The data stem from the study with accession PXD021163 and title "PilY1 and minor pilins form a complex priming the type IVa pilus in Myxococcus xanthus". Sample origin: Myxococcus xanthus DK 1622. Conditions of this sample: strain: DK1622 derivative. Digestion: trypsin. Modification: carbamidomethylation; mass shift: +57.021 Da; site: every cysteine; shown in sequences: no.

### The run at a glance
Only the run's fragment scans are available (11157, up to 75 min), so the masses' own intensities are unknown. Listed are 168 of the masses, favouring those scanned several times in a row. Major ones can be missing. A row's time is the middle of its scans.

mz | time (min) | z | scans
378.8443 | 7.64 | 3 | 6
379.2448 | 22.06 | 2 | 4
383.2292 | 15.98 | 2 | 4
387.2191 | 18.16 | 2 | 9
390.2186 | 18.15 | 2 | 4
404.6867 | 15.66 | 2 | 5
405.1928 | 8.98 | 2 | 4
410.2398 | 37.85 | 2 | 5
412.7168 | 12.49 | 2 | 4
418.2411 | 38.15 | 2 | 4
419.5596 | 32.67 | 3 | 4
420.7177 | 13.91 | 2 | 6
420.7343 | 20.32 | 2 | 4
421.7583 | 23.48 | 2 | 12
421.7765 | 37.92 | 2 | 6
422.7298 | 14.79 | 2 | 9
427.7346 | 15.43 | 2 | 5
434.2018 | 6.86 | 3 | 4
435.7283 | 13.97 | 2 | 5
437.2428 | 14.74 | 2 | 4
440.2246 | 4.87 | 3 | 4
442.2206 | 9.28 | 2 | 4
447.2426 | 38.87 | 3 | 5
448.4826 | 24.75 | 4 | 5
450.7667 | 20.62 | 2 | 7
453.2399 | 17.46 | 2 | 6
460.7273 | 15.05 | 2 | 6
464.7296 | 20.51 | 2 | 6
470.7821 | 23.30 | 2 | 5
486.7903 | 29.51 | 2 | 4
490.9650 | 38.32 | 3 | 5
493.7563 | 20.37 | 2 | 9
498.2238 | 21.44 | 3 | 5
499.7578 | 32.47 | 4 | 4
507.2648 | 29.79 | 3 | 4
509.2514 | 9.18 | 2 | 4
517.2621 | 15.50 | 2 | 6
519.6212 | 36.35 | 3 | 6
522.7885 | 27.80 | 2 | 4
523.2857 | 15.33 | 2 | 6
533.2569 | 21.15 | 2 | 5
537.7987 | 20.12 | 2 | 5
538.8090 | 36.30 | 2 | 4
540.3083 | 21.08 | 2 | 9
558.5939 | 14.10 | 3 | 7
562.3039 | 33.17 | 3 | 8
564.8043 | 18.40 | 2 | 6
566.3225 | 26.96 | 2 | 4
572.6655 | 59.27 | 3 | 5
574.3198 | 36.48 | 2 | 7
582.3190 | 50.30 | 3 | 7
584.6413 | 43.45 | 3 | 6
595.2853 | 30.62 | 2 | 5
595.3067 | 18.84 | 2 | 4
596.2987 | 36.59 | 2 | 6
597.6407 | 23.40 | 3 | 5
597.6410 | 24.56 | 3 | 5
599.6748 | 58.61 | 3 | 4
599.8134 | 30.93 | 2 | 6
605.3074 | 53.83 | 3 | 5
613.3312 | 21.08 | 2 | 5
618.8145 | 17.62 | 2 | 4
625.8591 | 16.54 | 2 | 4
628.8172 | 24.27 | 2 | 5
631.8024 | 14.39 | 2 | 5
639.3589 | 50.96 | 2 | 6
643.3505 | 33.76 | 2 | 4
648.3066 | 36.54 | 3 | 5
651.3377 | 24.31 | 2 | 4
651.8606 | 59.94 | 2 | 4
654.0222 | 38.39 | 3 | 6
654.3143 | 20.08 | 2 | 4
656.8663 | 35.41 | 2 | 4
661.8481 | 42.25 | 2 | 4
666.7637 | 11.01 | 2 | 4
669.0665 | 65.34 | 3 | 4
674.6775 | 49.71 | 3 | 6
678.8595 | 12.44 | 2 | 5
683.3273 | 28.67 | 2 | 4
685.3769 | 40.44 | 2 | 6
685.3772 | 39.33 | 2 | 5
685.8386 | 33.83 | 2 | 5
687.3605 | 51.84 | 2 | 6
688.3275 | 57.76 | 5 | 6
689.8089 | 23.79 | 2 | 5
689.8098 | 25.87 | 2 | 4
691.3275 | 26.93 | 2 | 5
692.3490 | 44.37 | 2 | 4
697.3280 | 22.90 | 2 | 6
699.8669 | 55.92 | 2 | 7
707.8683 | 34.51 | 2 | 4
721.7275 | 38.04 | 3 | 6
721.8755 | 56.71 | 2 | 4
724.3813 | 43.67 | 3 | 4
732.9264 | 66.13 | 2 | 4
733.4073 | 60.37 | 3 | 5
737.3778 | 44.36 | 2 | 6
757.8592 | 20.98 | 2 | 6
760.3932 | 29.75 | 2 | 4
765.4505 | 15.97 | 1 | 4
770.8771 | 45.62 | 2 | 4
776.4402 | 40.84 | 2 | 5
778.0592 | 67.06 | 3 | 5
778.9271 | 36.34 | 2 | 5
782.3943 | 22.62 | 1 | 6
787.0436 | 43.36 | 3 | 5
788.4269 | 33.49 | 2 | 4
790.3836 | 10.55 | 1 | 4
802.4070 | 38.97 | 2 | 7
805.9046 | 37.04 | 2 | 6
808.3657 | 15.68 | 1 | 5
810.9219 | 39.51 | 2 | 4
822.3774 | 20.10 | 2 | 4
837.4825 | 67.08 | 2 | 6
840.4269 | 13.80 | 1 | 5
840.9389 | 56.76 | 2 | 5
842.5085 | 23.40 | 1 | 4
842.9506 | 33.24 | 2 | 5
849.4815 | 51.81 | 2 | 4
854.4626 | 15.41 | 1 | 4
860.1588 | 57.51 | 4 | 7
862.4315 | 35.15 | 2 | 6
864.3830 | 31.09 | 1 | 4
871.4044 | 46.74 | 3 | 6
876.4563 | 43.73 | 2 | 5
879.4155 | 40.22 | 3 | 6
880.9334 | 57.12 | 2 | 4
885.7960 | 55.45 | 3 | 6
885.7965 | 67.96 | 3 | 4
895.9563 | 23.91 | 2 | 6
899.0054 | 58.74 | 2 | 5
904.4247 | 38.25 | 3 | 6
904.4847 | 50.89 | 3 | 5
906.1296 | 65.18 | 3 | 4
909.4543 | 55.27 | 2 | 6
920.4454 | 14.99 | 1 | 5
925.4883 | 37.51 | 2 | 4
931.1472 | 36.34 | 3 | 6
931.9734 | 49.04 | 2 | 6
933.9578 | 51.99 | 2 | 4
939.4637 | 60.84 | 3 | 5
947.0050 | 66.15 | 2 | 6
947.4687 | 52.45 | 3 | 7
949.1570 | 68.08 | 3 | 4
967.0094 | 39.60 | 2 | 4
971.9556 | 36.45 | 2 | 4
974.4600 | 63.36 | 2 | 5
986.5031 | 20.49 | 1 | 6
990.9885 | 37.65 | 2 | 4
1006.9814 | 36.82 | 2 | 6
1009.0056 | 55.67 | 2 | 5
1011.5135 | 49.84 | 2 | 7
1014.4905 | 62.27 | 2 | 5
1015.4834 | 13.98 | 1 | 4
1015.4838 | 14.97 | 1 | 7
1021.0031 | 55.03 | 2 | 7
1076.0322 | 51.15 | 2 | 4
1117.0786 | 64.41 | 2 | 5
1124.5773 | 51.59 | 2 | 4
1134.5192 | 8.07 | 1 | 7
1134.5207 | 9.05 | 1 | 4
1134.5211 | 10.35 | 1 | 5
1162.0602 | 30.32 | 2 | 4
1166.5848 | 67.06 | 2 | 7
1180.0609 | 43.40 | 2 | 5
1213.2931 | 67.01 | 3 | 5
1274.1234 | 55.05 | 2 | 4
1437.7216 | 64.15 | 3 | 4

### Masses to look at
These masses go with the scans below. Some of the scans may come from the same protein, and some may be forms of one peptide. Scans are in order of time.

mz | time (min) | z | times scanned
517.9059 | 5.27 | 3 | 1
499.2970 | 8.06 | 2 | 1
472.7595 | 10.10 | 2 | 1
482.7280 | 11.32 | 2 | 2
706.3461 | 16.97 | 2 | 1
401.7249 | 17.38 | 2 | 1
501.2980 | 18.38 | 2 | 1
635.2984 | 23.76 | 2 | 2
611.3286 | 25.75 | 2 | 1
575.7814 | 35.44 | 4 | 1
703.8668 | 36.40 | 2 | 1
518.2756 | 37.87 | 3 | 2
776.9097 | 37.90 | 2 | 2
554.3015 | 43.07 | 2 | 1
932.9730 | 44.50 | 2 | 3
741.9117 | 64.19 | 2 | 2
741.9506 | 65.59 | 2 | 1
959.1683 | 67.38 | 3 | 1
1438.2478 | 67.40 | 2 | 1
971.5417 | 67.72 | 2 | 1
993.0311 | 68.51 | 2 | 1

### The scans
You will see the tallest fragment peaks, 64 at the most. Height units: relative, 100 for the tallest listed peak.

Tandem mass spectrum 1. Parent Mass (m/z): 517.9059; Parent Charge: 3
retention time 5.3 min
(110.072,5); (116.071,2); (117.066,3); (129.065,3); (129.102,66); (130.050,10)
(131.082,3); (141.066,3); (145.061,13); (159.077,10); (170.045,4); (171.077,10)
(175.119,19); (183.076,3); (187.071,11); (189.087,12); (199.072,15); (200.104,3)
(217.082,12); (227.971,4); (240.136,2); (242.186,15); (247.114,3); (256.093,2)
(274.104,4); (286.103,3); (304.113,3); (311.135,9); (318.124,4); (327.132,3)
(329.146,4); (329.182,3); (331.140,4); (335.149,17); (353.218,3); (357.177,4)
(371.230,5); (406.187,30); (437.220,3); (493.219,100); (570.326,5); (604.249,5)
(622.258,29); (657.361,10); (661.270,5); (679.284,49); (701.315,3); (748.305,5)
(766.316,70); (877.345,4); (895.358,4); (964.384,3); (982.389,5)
Possible sequences:
1. LKEAQSESGESACR - high, 98%
From: Phosphoenolpyruvate carboxylase (ppc, Q1D3N4)
Matched peaks: 175.119 [y1+] | 335.149 [y2+] | 406.187 [y3+] | 493.219 [y4+] | 247.114 [y4++] | 622.258 [y5+] | 679.284 [y6+] | 766.316 [y7+] | 895.358 [y8+] | 982.389 [y9+] | 242.186 [b2+] | 371.230 [b3+] | 570.326 [b5+] | 657.361 [b6+] | 329.182 [b6++] | 437.220 [b8++] | 318.124 [y2-NH3+] | 604.249 [y5-H2O+] | 661.270 [y6-H2O+] | 331.140 [y6-H2O++] | 748.305 [y7-H2O+] | 877.345 [y8-H2O+] | 964.384 [y9-H2O+] | 353.218 [b3-H2O+] | 117.066 [int(SG-CO)] | 131.082 [int(SA-CO)] | 141.066 [int(SA-H2O)] | 145.061 [int(SG)] | 159.077 [int(SA)] | 187.071 [int(GE)] | 189.087 [int(SE-CO)] | 199.072 [int(SE-H2O)] | 200.104 [int(AQ)] | 217.082 [int(SE)] | 256.093 [int(ESG-H2O)] | 274.104 [int(ESG)] | 286.103 [int(SES-H2O)] | 304.113 [int(SES)] | 311.135 [int(EAQ-H2O)] | 329.146 [int(EAQ)]

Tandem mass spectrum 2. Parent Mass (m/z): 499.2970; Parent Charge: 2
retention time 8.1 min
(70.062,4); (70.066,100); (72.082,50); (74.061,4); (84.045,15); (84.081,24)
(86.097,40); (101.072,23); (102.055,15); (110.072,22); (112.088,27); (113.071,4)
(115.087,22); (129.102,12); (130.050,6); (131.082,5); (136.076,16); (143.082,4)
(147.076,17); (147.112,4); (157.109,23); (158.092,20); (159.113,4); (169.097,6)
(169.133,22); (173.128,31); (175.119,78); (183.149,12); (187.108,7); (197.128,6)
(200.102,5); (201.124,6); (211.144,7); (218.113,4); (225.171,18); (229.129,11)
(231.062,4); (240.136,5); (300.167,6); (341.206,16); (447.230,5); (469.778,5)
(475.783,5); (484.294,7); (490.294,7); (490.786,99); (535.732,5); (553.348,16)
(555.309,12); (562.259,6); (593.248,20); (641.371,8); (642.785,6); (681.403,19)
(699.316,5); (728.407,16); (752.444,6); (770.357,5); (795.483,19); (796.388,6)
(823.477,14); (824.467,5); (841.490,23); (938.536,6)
Possible sequences:
1. RLSPVQAAR - high, 99%
From: Efflux transporter, HAE1 family, inner membrane component (MXAN_5032, Q1D2D6)
Matched peaks: 175.119 [y1+] | 641.371 [y6+] | 728.407 [y7+] | 841.490 [y8+] | 553.348 [b5+] | 681.403 [b6+] | 341.206 [b6++] | 752.444 [b7+] | 823.477 [b8+] | 157.109 [y1-H2O+] | 158.092 [y1-NH3+] | 229.129 [y2-NH3+] | 300.167 [y3-NH3+] | 824.467 [y8-NH3+] | 795.483 [a8+] | 490.294 [parent-H2O++] | 490.786 [parent-NH3++] | 115.087 [int(AA-CO)] | 143.082 [int(AA)] | 169.133 [int(PV-CO)] | 173.128 [int(LS-CO)] | 197.128 [int(PV)] | 200.102 [int(QA)] | 201.124 [int(LS)] | 70.066 [imm P] | 72.082 [imm V] | 84.045 [imm Q-NH3] | 86.097 [imm L/I] | 101.072 [imm Q] | 112.088 [imm R-NH3]
Another precursor seems to contribute: LPVDDANAHDGSQR (3+), giving 211.144 [b2+] | 447.230 [y4+] | 562.259 [y5+] | 699.316 [y6+] | 770.357 [y7+] | 796.388 [b8+]

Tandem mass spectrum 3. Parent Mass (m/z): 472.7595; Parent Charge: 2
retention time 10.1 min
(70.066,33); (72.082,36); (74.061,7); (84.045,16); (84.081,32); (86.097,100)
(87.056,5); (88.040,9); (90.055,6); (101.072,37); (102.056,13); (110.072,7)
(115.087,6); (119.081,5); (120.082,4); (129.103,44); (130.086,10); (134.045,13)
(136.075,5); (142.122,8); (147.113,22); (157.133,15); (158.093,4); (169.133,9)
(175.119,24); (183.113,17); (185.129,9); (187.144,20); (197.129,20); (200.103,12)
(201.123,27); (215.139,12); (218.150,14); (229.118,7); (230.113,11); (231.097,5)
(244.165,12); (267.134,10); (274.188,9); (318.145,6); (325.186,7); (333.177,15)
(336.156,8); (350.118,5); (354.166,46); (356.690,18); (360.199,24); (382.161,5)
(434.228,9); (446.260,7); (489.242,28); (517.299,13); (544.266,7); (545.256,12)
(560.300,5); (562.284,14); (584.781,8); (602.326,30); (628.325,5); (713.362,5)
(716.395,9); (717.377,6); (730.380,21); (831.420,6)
Possible sequences:
1. LTQIEGGAR - high, 99%
From: Uncharacterized protein (MXAN_1651, Q1DBS0)
Matched peaks: 175.119 [y1+] | 360.199 [y4+] | 489.242 [y5+] | 602.326 [y6+] | 730.380 [y7+] | 215.139 [b2+] | 158.093 [y1-NH3+] | 713.362 [y7-NH3+] | 356.690 [y7-H2O++] | 197.129 [b2-H2O+] | 325.186 [b3-H2O+] | 187.144 [a2+] | 74.061 [imm T] | 84.045 [imm E-H2O] | 86.097 [imm L/I] | 101.072 [imm Q] | 102.056 [imm E]

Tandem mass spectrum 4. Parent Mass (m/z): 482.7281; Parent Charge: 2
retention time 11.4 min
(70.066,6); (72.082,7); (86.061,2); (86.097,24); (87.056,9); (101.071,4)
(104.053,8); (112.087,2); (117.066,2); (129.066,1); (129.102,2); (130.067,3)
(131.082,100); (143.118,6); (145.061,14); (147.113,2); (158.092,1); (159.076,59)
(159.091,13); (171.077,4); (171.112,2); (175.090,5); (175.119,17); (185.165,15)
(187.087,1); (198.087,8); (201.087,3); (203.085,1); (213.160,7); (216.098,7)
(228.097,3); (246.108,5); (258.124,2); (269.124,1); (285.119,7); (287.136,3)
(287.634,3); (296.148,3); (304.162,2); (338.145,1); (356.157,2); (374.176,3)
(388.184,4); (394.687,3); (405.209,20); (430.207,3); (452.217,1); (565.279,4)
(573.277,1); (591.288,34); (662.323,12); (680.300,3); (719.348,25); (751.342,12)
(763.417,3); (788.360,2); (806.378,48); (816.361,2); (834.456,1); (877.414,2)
Possible sequences:
1. SASGAWTER - high, 99%
From: Lipoprotein (MXAN_1342, Q1DCM4)
Matched peaks: 175.119 [y1+] | 304.162 [y2+] | 405.209 [y3+] | 591.288 [y4+] | 296.148 [y4++] | 662.323 [y5+] | 719.348 [y6+] | 806.378 [y7+] | 877.414 [y8+] | 159.076 [b2+] | 246.108 [b3+] | 158.092 [y1-NH3+] | 287.136 [y2-NH3+] | 388.184 [y3-NH3+] | 573.277 [y4-H2O+] | 287.634 [y4-NH3++] | 394.687 [y7-H2O++] | 430.207 [y8-H2O++] | 228.097 [b3-H2O+] | 285.119 [b4-H2O+] | 356.157 [b5-H2O+] | 131.082 [a2+] | 101.071 [int(GA-CO)] | 117.066 [int(SG-CO)] | 129.066 [int(GA)] | 145.061 [int(SG)] | 198.087 [int(ASG-H2O)] | 216.098 [int(ASG)] | 258.124 [int(AW)] | 112.087 [imm R-NH3] | 159.091 [imm W]

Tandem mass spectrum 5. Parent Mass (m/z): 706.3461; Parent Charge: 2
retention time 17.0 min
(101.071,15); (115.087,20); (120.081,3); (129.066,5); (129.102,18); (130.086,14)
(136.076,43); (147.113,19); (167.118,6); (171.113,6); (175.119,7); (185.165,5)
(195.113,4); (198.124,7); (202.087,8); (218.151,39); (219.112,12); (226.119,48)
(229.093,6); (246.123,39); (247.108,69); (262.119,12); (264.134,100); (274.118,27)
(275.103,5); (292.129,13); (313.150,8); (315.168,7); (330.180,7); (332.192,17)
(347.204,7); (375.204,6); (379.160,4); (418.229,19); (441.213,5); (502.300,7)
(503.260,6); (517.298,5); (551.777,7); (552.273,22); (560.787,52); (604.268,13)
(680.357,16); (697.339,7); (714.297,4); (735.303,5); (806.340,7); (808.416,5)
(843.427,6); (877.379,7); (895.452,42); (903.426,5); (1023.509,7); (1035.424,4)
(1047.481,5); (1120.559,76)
Possible sequences:
1. QYPQSQYVAEAK - high, 99%
From: Competence lipoprotein ComL (MXAN_1998, Q1DAU0)
Matched peaks: 147.113 [y1+] | 218.151 [y2+] | 418.229 [y4+] | 517.298 [y5+] | 680.357 [y6+] | 808.416 [y7+] | 895.452 [y8+] | 1023.509 [y9+] | 1120.559 [y10+] | 560.787 [y10++] | 292.129 [b2+] | 604.268 [b5+] | 129.102 [y1-H2O+] | 130.086 [y1-NH3+] | 503.260 [y9-H2O++] | 551.777 [y10-H2O++] | 552.273 [y10-NH3++] | 274.118 [b2-H2O+] | 275.103 [b2-NH3+] | 877.379 [b7-H2O+] | 1047.481 [b9-H2O+] | 101.071 [a1+] | 264.134 [a2+] | 697.339 [parent-H2O++] | 171.113 [int(VA)] | 198.124 [int(PQ-CO)] | 226.119 [int(PQ)] | 313.150 [int(PQS)] | 379.160 [int(SQY)] | 136.076 [imm Y]

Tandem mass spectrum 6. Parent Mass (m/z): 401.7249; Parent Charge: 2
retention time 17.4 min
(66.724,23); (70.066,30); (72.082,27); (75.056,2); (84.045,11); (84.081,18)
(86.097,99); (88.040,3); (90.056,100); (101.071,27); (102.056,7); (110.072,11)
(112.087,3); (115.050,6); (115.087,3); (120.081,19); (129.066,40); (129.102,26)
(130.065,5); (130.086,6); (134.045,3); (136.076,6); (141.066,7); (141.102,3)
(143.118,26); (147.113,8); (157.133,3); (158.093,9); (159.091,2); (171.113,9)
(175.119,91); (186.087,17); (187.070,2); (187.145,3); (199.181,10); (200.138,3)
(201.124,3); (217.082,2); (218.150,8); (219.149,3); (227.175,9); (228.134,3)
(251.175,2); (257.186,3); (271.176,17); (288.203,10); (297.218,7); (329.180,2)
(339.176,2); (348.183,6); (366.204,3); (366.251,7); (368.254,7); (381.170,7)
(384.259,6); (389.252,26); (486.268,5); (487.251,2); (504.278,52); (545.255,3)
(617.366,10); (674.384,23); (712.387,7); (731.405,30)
Possible sequences:
1. AGGLDTLR - high, 99%
From: Phosphoenolpyruvate carboxylase (ppc, Q1D3N4)
Matched peaks: 175.119 [y1+] | 288.203 [y2+] | 389.252 [y3+] | 504.278 [y4+] | 617.366 [y5+] | 674.384 [y6+] | 731.405 [y7+] | 366.204 [y7++] | 129.066 [b2+] | 186.087 [b3+] | 271.176 [y2-NH3+] | 486.268 [y4-H2O+] | 487.251 [y4-NH3+] | 329.180 [y6-NH3++] | 101.071 [a2+] | 158.093 [a3+] | 115.050 [int(GG)] | 143.118 [int(GL-CO)] | 171.113 [int(GL)] | 217.082 [int(DT)] | 228.134 [int(GGL)] | 86.097 [imm L/I] | 88.040 [imm D] | 112.087 [imm R-NH3]

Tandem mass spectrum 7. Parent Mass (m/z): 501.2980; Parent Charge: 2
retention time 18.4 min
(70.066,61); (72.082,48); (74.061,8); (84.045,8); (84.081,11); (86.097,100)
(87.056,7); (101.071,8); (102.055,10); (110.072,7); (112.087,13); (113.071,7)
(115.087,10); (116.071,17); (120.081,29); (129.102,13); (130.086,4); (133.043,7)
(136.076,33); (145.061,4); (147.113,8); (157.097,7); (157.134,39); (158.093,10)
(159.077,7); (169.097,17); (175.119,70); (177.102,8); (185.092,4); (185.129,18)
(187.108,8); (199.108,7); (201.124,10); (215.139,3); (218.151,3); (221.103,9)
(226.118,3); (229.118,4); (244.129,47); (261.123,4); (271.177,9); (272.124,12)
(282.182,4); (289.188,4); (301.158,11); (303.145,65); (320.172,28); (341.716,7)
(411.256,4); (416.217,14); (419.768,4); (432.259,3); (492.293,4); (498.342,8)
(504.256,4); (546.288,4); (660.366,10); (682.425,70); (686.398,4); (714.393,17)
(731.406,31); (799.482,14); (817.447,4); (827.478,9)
Possible sequences:
1. YRPSPLLR - high, 99%
From: 3-hydroxybutyryl-CoA dehydrogenase (mmgB, Q1D5U1)
Matched peaks: 175.119 [y1+] | 498.342 [y4+] | 682.425 [y6+] | 341.716 [y6++] | 419.768 [y7++] | 320.172 [b2+] | 504.256 [b4+] | 301.158 [b5++] | 714.393 [b6+] | 827.478 [b7+] | 158.093 [y1-NH3+] | 271.177 [y2-NH3+] | 411.256 [y7-NH3++] | 303.145 [b2-NH3+] | 686.398 [a6+] | 799.482 [a7+] | 492.293 [parent-H2O++] | 157.097 [int(PS-CO)] | 185.092 [int(PS)] | 70.066 [imm P] | 86.097 [imm L/I] | 112.087 [imm R-NH3] | 136.076 [imm Y]

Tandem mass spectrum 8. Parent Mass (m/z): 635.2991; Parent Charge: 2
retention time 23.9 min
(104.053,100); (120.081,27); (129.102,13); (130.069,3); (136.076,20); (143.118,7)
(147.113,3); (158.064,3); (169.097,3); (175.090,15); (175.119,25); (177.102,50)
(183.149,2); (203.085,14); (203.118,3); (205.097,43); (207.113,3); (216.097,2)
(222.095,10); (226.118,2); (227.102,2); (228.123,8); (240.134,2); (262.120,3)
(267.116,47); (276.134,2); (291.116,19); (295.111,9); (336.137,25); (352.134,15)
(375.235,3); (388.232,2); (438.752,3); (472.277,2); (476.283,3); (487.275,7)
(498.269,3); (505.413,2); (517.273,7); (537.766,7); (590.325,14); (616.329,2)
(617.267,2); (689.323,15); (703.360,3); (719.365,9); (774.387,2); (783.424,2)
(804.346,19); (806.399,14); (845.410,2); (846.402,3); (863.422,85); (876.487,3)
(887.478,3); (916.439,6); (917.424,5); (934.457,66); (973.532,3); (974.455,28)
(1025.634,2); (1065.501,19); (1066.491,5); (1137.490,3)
Possible sequences:
1. GFMAGSENTSLR - high, 99%
From: Uncharacterized protein (MXAN_2426, Q1D9M7)
Matched peaks: 175.119 [y1+] | 375.235 [y3+] | 476.283 [y4+] | 590.325 [y5+] | 719.365 [y6+] | 806.399 [y7+] | 863.422 [y8+] | 934.457 [y9+] | 1065.501 [y10+] | 205.097 [b2+] | 336.137 [b3+] | 845.410 [y8-H2O+] | 846.402 [y8-NH3+] | 916.439 [y9-H2O+] | 917.424 [y9-NH3+] | 177.102 [a2+] | 175.090 [int(MA-CO)] | 203.085 [int(MA)] | 216.097 [int(NT)] | 104.053 [imm M] | 120.081 [imm F]

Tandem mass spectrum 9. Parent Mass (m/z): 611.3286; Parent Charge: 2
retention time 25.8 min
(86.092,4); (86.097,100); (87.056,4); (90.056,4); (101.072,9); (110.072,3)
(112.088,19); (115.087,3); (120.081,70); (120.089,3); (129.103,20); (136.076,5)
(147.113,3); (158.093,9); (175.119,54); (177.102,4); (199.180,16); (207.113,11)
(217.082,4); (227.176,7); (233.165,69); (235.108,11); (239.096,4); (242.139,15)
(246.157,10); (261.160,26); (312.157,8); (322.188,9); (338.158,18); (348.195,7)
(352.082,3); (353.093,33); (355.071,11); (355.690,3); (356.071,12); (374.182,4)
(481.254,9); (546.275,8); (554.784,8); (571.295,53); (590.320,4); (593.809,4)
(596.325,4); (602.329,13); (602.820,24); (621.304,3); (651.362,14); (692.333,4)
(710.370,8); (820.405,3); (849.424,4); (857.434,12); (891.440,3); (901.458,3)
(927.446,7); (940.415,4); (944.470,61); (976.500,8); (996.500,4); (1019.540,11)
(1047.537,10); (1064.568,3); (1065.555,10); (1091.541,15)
Possible sequences:
1. LFSFRPNNAR - high, 99%
From: Succinate dehydrogenase cytochrome b558 subunit (sdhC, Q1DDE1)
Matched peaks: 175.119 [y1+] | 246.157 [y2+] | 571.295 [y5+] | 481.254 [y8++] | 554.784 [y9++] | 261.160 [b2+] | 348.195 [b3+] | 651.362 [b5+] | 976.500 [b8+] | 1047.537 [b9+] | 158.093 [y1-NH3+] | 710.370 [y6-NH3+] | 355.690 [y6-NH3++] | 857.434 [y7-NH3+] | 944.470 [y8-NH3+] | 1091.541 [y9-NH3+] | 546.275 [y9-NH3++] | 233.165 [a2+] | 1019.540 [a9+] | 602.329 [parent-H2O++] | 602.820 [parent-NH3++] | 207.113 [int(FS-CO)] | 235.108 [int(FS)] | 86.097 [imm L/I] | 87.056 [imm N] | 112.088 [imm R-NH3] | 120.081 [imm F]

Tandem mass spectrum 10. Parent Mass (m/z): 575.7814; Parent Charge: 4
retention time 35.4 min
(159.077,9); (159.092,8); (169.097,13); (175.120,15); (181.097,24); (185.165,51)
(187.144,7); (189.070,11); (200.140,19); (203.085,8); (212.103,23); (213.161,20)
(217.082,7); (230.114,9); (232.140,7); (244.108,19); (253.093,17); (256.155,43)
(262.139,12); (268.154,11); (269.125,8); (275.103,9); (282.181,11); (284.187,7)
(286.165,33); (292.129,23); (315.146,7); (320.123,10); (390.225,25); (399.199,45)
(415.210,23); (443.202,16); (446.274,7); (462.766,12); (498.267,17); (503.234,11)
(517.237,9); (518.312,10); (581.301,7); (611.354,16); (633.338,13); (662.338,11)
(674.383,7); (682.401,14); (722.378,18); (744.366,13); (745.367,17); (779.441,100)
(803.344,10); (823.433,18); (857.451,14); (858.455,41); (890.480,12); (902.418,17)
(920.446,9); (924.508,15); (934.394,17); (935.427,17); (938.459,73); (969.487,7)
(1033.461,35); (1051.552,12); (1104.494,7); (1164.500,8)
Possible sequences:
1. MGYGGHISMVMAGTQPALVHDK - high, 99%
From: Lipoprotein (MXAN_1342, Q1DCM4)
Matched peaks: 262.139 [y2+] | 399.199 [y3+] | 498.267 [y4+] | 611.354 [y5+] | 779.441 [y7+] | 390.225 [y7++] | 189.070 [b2+] | 803.344 [b8+] | 934.394 [b9+] | 1033.461 [b10+] | 517.237 [b10++] | 1164.500 [b11+] | 890.480 [y8-NH3+] | 212.103 [int(AGT-H2O)] | 230.114 [int(AGT)] | 282.181 [int(PAL)] | 518.312 [int(PALVH)] | 633.338 [int(PALVHD)]

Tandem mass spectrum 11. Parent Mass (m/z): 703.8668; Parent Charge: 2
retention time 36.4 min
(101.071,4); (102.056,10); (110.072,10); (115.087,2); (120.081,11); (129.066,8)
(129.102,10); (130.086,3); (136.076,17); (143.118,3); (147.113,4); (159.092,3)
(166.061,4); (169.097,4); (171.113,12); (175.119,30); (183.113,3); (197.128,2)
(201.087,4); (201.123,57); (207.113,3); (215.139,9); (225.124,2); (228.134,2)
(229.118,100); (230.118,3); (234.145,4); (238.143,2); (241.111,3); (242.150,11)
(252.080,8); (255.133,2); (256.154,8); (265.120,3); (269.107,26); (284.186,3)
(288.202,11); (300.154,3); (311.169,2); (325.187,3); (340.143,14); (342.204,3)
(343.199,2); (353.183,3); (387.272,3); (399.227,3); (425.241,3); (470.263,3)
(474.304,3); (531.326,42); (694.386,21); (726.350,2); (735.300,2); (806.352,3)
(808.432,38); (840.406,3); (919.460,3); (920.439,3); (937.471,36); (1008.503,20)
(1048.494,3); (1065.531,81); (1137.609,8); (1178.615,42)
Possible sequences:
1. VELGAENYGSVLR - high, 99%
From: Efflux transporter, HAE1 family, inner membrane component (MXAN_5032, Q1D2D6)
Matched peaks: 175.119 [y1+] | 288.202 [y2+] | 387.272 [y3+] | 474.304 [y4+] | 531.326 [y5+] | 694.386 [y6+] | 808.432 [y7+] | 937.471 [y8+] | 1008.503 [y9+] | 1065.531 [y10+] | 1178.615 [y11+] | 229.118 [b2+] | 342.204 [b3+] | 399.227 [b4+] | 470.263 [b5+] | 919.460 [y8-H2O+] | 920.439 [y8-NH3+] | 1048.494 [y10-NH3+] | 201.123 [a2+] | 101.071 [int(GA-CO)] | 129.066 [int(GA)] | 143.118 [int(LG-CO)] | 171.113 [int(LG)] | 201.087 [int(AE)] | 242.150 [int(LGA)] | 300.154 [int(ELG)] | 102.056 [imm E] | 136.076 [imm Y]

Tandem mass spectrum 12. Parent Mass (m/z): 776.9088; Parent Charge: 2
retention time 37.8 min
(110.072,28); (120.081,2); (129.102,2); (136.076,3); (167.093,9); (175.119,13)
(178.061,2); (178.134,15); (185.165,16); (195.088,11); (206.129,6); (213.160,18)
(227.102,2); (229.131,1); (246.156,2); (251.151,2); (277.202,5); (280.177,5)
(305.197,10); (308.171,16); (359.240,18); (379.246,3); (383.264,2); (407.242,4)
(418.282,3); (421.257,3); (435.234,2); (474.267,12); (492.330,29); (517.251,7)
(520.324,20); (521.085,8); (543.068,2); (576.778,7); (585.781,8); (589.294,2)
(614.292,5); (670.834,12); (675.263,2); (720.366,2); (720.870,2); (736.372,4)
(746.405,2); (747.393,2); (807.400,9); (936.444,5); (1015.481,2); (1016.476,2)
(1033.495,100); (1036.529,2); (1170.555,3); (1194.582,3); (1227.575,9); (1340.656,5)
Possible sequences:
1. LVLGHPEAFDDIAR - high, 99%
From: Succinate dehydrogenase cytochrome b558 subunit (sdhC, Q1DDE1)
Matched peaks: 175.119 [y1+] | 246.156 [y2+] | 359.240 [y3+] | 474.267 [y4+] | 589.294 [y5+] | 807.400 [y7+] | 936.444 [y8+] | 1033.495 [y9+] | 517.251 [y9++] | 1170.555 [y10+] | 585.781 [y10++] | 1227.575 [y11+] | 614.292 [y11++] | 1340.656 [y12+] | 670.834 [y12++] | 720.366 [y13++] | 213.160 [b2+] | 383.264 [b4+] | 520.324 [b5+] | 1194.582 [b11+] | 229.131 [y2-NH3+] | 1015.481 [y9-H2O+] | 1016.476 [y9-NH3+] | 576.778 [y10-H2O++] | 185.165 [a2+] | 492.330 [a5+] | 167.093 [int(GH-CO)] | 195.088 [int(GH)] | 227.102 [int(PE)] | 308.171 [int(LGH)] | 407.242 [int(VLGH)] | 675.263 [int(PEAFDD)] | 110.072 [imm H] | 120.081 [imm F] | 720.870 [y13++ isotope]

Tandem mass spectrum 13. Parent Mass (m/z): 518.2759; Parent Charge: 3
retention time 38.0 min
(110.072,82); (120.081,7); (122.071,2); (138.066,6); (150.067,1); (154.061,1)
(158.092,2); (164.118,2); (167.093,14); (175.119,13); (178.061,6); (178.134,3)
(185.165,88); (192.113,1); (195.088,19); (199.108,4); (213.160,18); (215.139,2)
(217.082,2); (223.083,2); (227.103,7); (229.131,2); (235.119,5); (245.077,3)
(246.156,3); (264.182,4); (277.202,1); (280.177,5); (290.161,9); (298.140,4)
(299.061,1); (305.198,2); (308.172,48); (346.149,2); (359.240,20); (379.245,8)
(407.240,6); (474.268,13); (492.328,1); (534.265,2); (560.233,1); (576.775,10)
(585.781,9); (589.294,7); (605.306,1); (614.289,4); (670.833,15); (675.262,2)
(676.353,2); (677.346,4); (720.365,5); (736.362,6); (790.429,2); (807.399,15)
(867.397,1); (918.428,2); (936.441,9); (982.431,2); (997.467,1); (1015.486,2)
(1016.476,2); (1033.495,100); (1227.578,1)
Same neutral mass as scan 12, at another charge and at about the same time. Shared peaks include that scan's y7+, y8+, y9+, y10++, y11+, y11++, y12++ and y13++.
Possible sequences:
1. LVLGHPEAFDDIAR - high, 99%
From: Succinate dehydrogenase cytochrome b558 subunit (sdhC, Q1DDE1)
Matched peaks: 175.119 [y1+] | 246.156 [y2+] | 359.240 [y3+] | 474.268 [y4+] | 589.294 [y5+] | 736.362 [y6+] | 807.399 [y7+] | 936.441 [y8+] | 1033.495 [y9+] | 585.781 [y10++] | 1227.578 [y11+] | 614.289 [y11++] | 670.833 [y12++] | 720.365 [y13++] | 213.160 [b2+] | 158.092 [y1-NH3+] | 229.131 [y2-NH3+] | 918.428 [y8-H2O+] | 1015.486 [y9-H2O+] | 1016.476 [y9-NH3+] | 576.775 [y10-H2O++] | 185.165 [a2+] | 167.093 [int(GH-CO)] | 195.088 [int(GH)] | 199.108 [int(PE-CO)] | 227.103 [int(PE)] | 235.119 [int(HP)] | 298.140 [int(PEA)] | 308.172 [int(LGH)] | 407.240 [int(VLGH)] | 560.233 [int(PEAFD)] | 675.262 [int(PEAFDD)] | 110.072 [imm H] | 120.081 [imm F]

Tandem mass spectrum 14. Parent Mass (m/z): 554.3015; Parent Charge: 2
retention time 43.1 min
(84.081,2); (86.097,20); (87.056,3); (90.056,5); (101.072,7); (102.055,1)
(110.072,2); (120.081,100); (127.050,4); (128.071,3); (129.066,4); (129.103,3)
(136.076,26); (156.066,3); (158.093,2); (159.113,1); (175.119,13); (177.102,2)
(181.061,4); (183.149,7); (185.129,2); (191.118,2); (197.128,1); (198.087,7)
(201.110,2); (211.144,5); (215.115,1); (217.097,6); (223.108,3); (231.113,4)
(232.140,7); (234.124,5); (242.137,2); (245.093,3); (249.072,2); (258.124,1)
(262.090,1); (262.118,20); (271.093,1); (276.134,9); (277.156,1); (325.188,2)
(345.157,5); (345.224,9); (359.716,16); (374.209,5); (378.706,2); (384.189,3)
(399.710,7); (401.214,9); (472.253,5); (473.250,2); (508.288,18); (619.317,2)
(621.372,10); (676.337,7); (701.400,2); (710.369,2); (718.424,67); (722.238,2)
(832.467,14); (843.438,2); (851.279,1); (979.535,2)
Possible sequences:
1. GAFNPLYLGR - high, 99%
From: Uncharacterized protein (MXAN_2426, Q1D9M7)
Matched peaks: 175.119 [y1+] | 232.140 [y2+] | 345.224 [y3+] | 508.288 [y4+] | 621.372 [y5+] | 718.424 [y6+] | 359.716 [y6++] | 832.467 [y7+] | 979.535 [y8+] | 129.066 [b2+] | 276.134 [b3+] | 158.093 [y1-NH3+] | 215.115 [y2-NH3+] | 701.400 [y6-NH3+] | 258.124 [b3-H2O+] | 101.072 [a2+] | 183.149 [int(PL-CO)] | 211.144 [int(PL)] | 234.124 [int(FN-CO)] | 262.118 [int(FN)] | 277.156 [int(LY)] | 325.188 [int(NPL)] | 374.209 [int(PLY)] | 472.253 [int(FNPL)] | 86.097 [imm L/I] | 87.056 [imm N] | 120.081 [imm F] | 136.076 [imm Y]

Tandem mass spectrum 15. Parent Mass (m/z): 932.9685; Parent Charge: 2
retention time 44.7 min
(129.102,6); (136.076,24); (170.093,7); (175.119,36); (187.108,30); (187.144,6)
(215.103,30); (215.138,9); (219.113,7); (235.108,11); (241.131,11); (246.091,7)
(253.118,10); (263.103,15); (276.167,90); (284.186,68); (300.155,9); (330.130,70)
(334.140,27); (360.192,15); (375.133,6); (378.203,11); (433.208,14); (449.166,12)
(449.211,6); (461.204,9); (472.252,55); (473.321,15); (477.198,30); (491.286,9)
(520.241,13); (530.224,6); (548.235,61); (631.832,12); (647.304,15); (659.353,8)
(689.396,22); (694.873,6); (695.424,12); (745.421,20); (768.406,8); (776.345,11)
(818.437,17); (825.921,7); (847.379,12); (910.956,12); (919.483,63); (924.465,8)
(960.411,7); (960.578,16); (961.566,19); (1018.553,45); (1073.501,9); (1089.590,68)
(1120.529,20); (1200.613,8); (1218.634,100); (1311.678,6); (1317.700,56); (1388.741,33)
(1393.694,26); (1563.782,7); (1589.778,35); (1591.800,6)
Possible sequences:
1. DVDFAVEAVTESEGLKR - high, 99%
From: 3-hydroxybutyryl-CoA dehydrogenase (mmgB, Q1D5U1)
Matched peaks: 175.119 [y1+] | 473.321 [y4+] | 689.396 [y6+] | 818.437 [y7+] | 919.483 [y8+] | 1018.553 [y9+] | 1089.590 [y10+] | 1218.634 [y11+] | 1317.700 [y12+] | 659.353 [y12++] | 1388.741 [y13+] | 694.873 [y13++] | 768.406 [y14++] | 825.921 [y15++] | 215.103 [b2+] | 330.130 [b3+] | 477.198 [b4+] | 548.235 [b5+] | 647.304 [b6+] | 776.345 [b7+] | 847.379 [b8+] | 1200.613 [y11-H2O+] | 530.224 [b5-H2O+] | 187.108 [a2+] | 520.241 [a5+] | 219.113 [int(FA)] | 235.108 [int(DF-CO)] | 263.103 [int(DF)] | 300.155 [int(AVE)] | 334.140 [int(DFA)] | 433.208 [int(VDFA)]
Another precursor seems to contribute: TRVDGTFEVDLLGADTR (2+), giving 276.167 [y2+] | 472.252 [b4+] | 745.421 [y7+] | 1120.529 [b10+] | 1393.694 [y13+] | 1589.778 [b15+]

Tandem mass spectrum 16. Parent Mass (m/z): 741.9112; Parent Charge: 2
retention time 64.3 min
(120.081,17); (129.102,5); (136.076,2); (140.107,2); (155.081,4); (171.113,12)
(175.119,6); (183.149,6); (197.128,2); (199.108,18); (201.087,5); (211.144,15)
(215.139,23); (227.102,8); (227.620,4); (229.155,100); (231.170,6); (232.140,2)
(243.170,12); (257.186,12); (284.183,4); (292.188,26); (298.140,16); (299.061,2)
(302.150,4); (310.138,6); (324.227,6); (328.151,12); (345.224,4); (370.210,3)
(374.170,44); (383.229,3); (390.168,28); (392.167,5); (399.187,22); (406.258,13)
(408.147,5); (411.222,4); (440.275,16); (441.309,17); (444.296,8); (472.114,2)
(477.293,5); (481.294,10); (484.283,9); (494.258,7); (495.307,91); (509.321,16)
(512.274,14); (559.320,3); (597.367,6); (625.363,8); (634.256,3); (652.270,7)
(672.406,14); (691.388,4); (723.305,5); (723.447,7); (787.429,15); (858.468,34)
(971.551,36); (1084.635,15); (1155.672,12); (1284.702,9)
Possible sequences:
1. TPEALLADLDVLGR - high, 99%
From: Phosphoenolpyruvate carboxylase (ppc, Q1D3N4)
Matched peaks: 175.119 [y1+] | 232.140 [y2+] | 345.224 [y3+] | 444.296 [y4+] | 559.320 [y5+] | 672.406 [y6+] | 787.429 [y7+] | 858.468 [y8+] | 971.551 [y9+] | 1084.635 [y10+] | 1155.672 [y11+] | 691.388 [y13++] | 199.108 [b2+] | 328.151 [b3+] | 399.187 [b4+] | 512.274 [b5+] | 310.138 [b3-H2O+] | 494.258 [b5-H2O+] | 171.113 [a2+] | 298.140 [int(PEA)] | 411.222 [int(PEAL)]

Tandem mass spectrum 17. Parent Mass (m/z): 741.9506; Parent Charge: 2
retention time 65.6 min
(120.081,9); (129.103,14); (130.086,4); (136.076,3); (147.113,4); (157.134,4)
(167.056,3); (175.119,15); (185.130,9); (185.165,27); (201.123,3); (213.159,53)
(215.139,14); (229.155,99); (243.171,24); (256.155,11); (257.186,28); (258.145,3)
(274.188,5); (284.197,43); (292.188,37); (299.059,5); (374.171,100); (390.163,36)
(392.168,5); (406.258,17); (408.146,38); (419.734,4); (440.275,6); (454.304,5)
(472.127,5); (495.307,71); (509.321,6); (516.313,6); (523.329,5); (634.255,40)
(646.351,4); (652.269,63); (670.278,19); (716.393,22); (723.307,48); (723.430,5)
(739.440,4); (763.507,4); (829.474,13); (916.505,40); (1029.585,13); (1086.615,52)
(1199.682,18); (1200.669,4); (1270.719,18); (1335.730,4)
Possible sequences:
1. VLALGLSLAELEVR - high, 99%
From: Phosphoenolpyruvate carboxylase (ppc, Q1D3N4)
Matched peaks: 175.119 [y1+] | 274.188 [y2+] | 516.313 [y4+] | 716.393 [y6+] | 829.474 [y7+] | 916.505 [y8+] | 1029.585 [y9+] | 1086.615 [y10+] | 1199.682 [y11+] | 1270.719 [y12+] | 213.159 [b2+] | 284.197 [b3+] | 454.304 [b5+] | 185.165 [a2+] | 258.145 [int(GLS)]

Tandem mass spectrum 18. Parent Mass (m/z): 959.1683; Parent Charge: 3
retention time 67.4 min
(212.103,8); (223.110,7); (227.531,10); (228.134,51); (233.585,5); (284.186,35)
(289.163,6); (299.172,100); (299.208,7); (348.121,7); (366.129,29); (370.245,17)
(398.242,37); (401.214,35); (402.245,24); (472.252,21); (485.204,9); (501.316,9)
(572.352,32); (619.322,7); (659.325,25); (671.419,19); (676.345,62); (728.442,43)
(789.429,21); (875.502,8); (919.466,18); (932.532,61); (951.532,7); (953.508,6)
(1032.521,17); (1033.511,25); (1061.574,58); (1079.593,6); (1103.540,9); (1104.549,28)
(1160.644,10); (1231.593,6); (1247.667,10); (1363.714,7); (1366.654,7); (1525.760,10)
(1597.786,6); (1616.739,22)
Possible sequences:
1. VQAVPNTQLGASLAYDSVEGFGVAVLNR - high, 99%
From: Lipoprotein (MXAN_1342, Q1DCM4)
Matched peaks: 289.163 [y2+] | 402.245 [y3+] | 501.316 [y4+] | 572.352 [y5+] | 671.419 [y6+] | 728.442 [y7+] | 875.502 [y8+] | 932.532 [y9+] | 1061.574 [y10+] | 1160.644 [y11+] | 1247.667 [y12+] | 1525.760 [y14+] | 228.134 [b2+] | 299.172 [b3+] | 398.242 [b4+] | 951.532 [b9+] | 1079.593 [b11+] | 370.245 [a4+] | 212.103 [int(PN)] | 348.121 [int(YDS-H2O)] | 366.129 [int(YDS)]

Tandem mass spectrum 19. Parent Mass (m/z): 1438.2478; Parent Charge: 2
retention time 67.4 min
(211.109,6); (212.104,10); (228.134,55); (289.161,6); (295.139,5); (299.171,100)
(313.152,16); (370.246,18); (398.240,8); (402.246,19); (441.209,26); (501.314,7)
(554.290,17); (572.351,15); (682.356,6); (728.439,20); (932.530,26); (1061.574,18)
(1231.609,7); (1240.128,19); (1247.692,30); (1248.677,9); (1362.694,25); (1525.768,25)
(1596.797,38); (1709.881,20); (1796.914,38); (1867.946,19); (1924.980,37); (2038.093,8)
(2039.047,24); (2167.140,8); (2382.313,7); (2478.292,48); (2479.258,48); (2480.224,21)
The same neutral mass as scan 18, at another charge and at about the same time. The peaks in common include that scan's y3+, y4+, y5+, y7+, y9+, y10+, y12+ and y14+.
Possible sequences:
1. VQAVPNTQLGASLAYDSVEGFGVAVLNR - high, 99%
From: Lipoprotein (MXAN_1342, Q1DCM4)
Matched peaks: 289.161 [y2+] | 402.246 [y3+] | 501.314 [y4+] | 572.351 [y5+] | 728.439 [y7+] | 932.530 [y9+] | 1061.574 [y10+] | 1247.692 [y12+] | 1362.694 [y13+] | 1525.768 [y14+] | 1596.797 [y15+] | 1709.881 [y16+] | 1796.914 [y17+] | 1867.946 [y18+] | 1924.980 [y19+] | 2478.292 [y24+] | 228.134 [b2+] | 299.171 [b3+] | 398.240 [b4+] | 211.109 [b2-NH3+] | 370.246 [a4+] | 212.104 [int(PN)] | 295.139 [int(PNT-H2O)] | 313.152 [int(PNT)] | 441.209 [int(PNTQ)] | 554.290 [int(PNTQL)]

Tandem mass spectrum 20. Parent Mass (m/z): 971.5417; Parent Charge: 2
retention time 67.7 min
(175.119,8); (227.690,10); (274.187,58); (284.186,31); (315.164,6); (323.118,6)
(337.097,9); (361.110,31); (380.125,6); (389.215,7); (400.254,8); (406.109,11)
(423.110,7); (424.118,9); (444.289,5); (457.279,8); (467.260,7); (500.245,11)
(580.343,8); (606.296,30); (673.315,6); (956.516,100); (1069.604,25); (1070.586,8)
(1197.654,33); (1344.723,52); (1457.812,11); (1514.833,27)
Possible sequences:
1. TGVGLGIFQLPTANALDVR - high, 99%
From: Efflux transporter, HAE1 family, inner membrane component (MXAN_5032, Q1D2D6)
Matched peaks: 175.119 [y1+] | 274.187 [y2+] | 389.215 [y3+] | 956.516 [y9+] | 1069.604 [y10+] | 1197.654 [y11+] | 1344.723 [y12+] | 1457.812 [y13+] | 1514.833 [y14+] | 315.164 [b4+] | 467.260 [b6-H2O+] | 580.343 [b7-H2O+]

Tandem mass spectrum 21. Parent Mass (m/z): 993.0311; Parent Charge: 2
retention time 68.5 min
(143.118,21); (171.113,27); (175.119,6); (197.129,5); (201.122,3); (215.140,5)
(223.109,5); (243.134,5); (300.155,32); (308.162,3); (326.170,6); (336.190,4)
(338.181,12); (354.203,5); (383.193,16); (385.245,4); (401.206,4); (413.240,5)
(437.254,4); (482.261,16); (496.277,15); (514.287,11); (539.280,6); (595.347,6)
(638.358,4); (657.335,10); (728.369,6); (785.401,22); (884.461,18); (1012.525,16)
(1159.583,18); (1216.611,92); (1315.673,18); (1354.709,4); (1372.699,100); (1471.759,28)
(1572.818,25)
Possible sequences:
1. GLELTVGVGFQVGAGYVYR - high, 99%
From: Outer membrane protein beta-barrel domain-containing protein (MXAN_5491, Q1D139)
Matched peaks: 175.119 [y1+] | 338.181 [y2+] | 437.254 [y3+] | 657.335 [y5+] | 728.369 [y6+] | 785.401 [y7+] | 884.461 [y8+] | 1012.525 [y9+] | 1159.583 [y10+] | 1216.611 [y11+] | 1315.673 [y12+] | 1372.699 [y13+] | 1471.759 [y14+] | 1572.818 [y15+] | 171.113 [b2+] | 300.155 [b3+] | 413.240 [b4+] | 514.287 [b5+] | 496.277 [b5-H2O+] | 595.347 [b6-H2O+] | 143.118 [a2+] | 385.245 [a4+] | 197.129 [int(LT-H2O)] | 201.122 [int(TV)] | 215.140 [int(LT)] | 243.134 [int(LE)]

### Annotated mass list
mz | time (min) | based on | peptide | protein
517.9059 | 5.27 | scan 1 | LKEAQSESGESACR | ppc
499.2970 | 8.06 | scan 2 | RLSPVQAAR | Efflux transporter, HAE1 family, inner membrane component (Q1D2D6)
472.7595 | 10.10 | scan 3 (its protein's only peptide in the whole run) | LTQIEGGAR | Uncharacterized protein (Q1DBS0) (rests on one peptide)
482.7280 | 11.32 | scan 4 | SASGAWTER | Lipoprotein (Q1DCM4)
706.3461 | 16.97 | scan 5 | QYPQSQYVAEAK | Competence lipoprotein ComL (Q1DAU0)
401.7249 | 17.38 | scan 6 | AGGLDTLR | ppc
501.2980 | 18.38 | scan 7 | YRPSPLLR | mmgB
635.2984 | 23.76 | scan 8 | GFMAGSENTSLR | Uncharacterized protein (Q1D9M7)
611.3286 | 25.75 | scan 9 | LFSFRPNNAR | sdhC
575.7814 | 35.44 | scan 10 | MGYGGHISMVMAGTQPALVHDK | Lipoprotein (Q1DCM4)
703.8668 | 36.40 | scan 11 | VELGAENYGSVLR | Efflux transporter, HAE1 family, inner membrane component (Q1D2D6)
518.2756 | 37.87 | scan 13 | LVLGHPEAFDDIAR | sdhC
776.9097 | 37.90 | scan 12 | LVLGHPEAFDDIAR | sdhC
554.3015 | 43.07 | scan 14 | GAFNPLYLGR | Uncharacterized protein (Q1D9M7)
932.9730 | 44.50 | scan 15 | DVDFAVEAVTESEGLKR | mmgB
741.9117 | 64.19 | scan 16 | TPEALLADLDVLGR | ppc
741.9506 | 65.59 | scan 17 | VLALGLSLAELEVR | ppc
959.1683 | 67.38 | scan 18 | VQAVPNTQLGASLAYDSVEGFGVAVLNR | Lipoprotein (Q1DCM4)
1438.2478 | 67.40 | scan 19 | VQAVPNTQLGASLAYDSVEGFGVAVLNR | Lipoprotein (Q1DCM4)
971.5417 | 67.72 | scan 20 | TGVGLGIFQLPTANALDVR | Efflux transporter, HAE1 family, inner membrane component (Q1D2D6)
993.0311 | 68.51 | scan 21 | GLELTVGVGFQVGAGYVYR | Outer membrane protein beta-barrel domain-containing protein (Q1D139)

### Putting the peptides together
- Scans 1, 6, 16 and 17: 4 peptides of Phosphoenolpyruvate carboxylase (ppc, Q1D3N4). These scans cover residues 378-391, 413-426, 459-472 and 719-726 of its 889 residues.
- Scans 2, 11 and 20: 3 peptides of Efflux transporter, HAE1 family, inner membrane component (MXAN_5032, Q1D2D6). These scans cover residues 270-282, 287-305 and 426-434 of its 1048 residues.
- Scans 4, 10, 18 and 19: 3 peptides of Lipoprotein (MXAN_1342, Q1DCM4). These scans cover residues 151-159, 239-260 and 290-317 of its 448 residues.
- Scans 7 and 15: 2 peptides of 3-hydroxybutyryl-CoA dehydrogenase (mmgB, Q1D5U1). These scans cover residues 82-98 and 256-263 of its 282 residues.
- Scans 8 and 14: 2 peptides of Uncharacterized protein (MXAN_2426, Q1D9M7). These scans cover residues 135-146 and 435-444 of its 545 residues.
- Scans 9, 12 and 13: 2 peptides of Succinate dehydrogenase cytochrome b558 subunit (sdhC, Q1DDE1). These scans cover residues 85-94 and 130-143 of its 226 residues.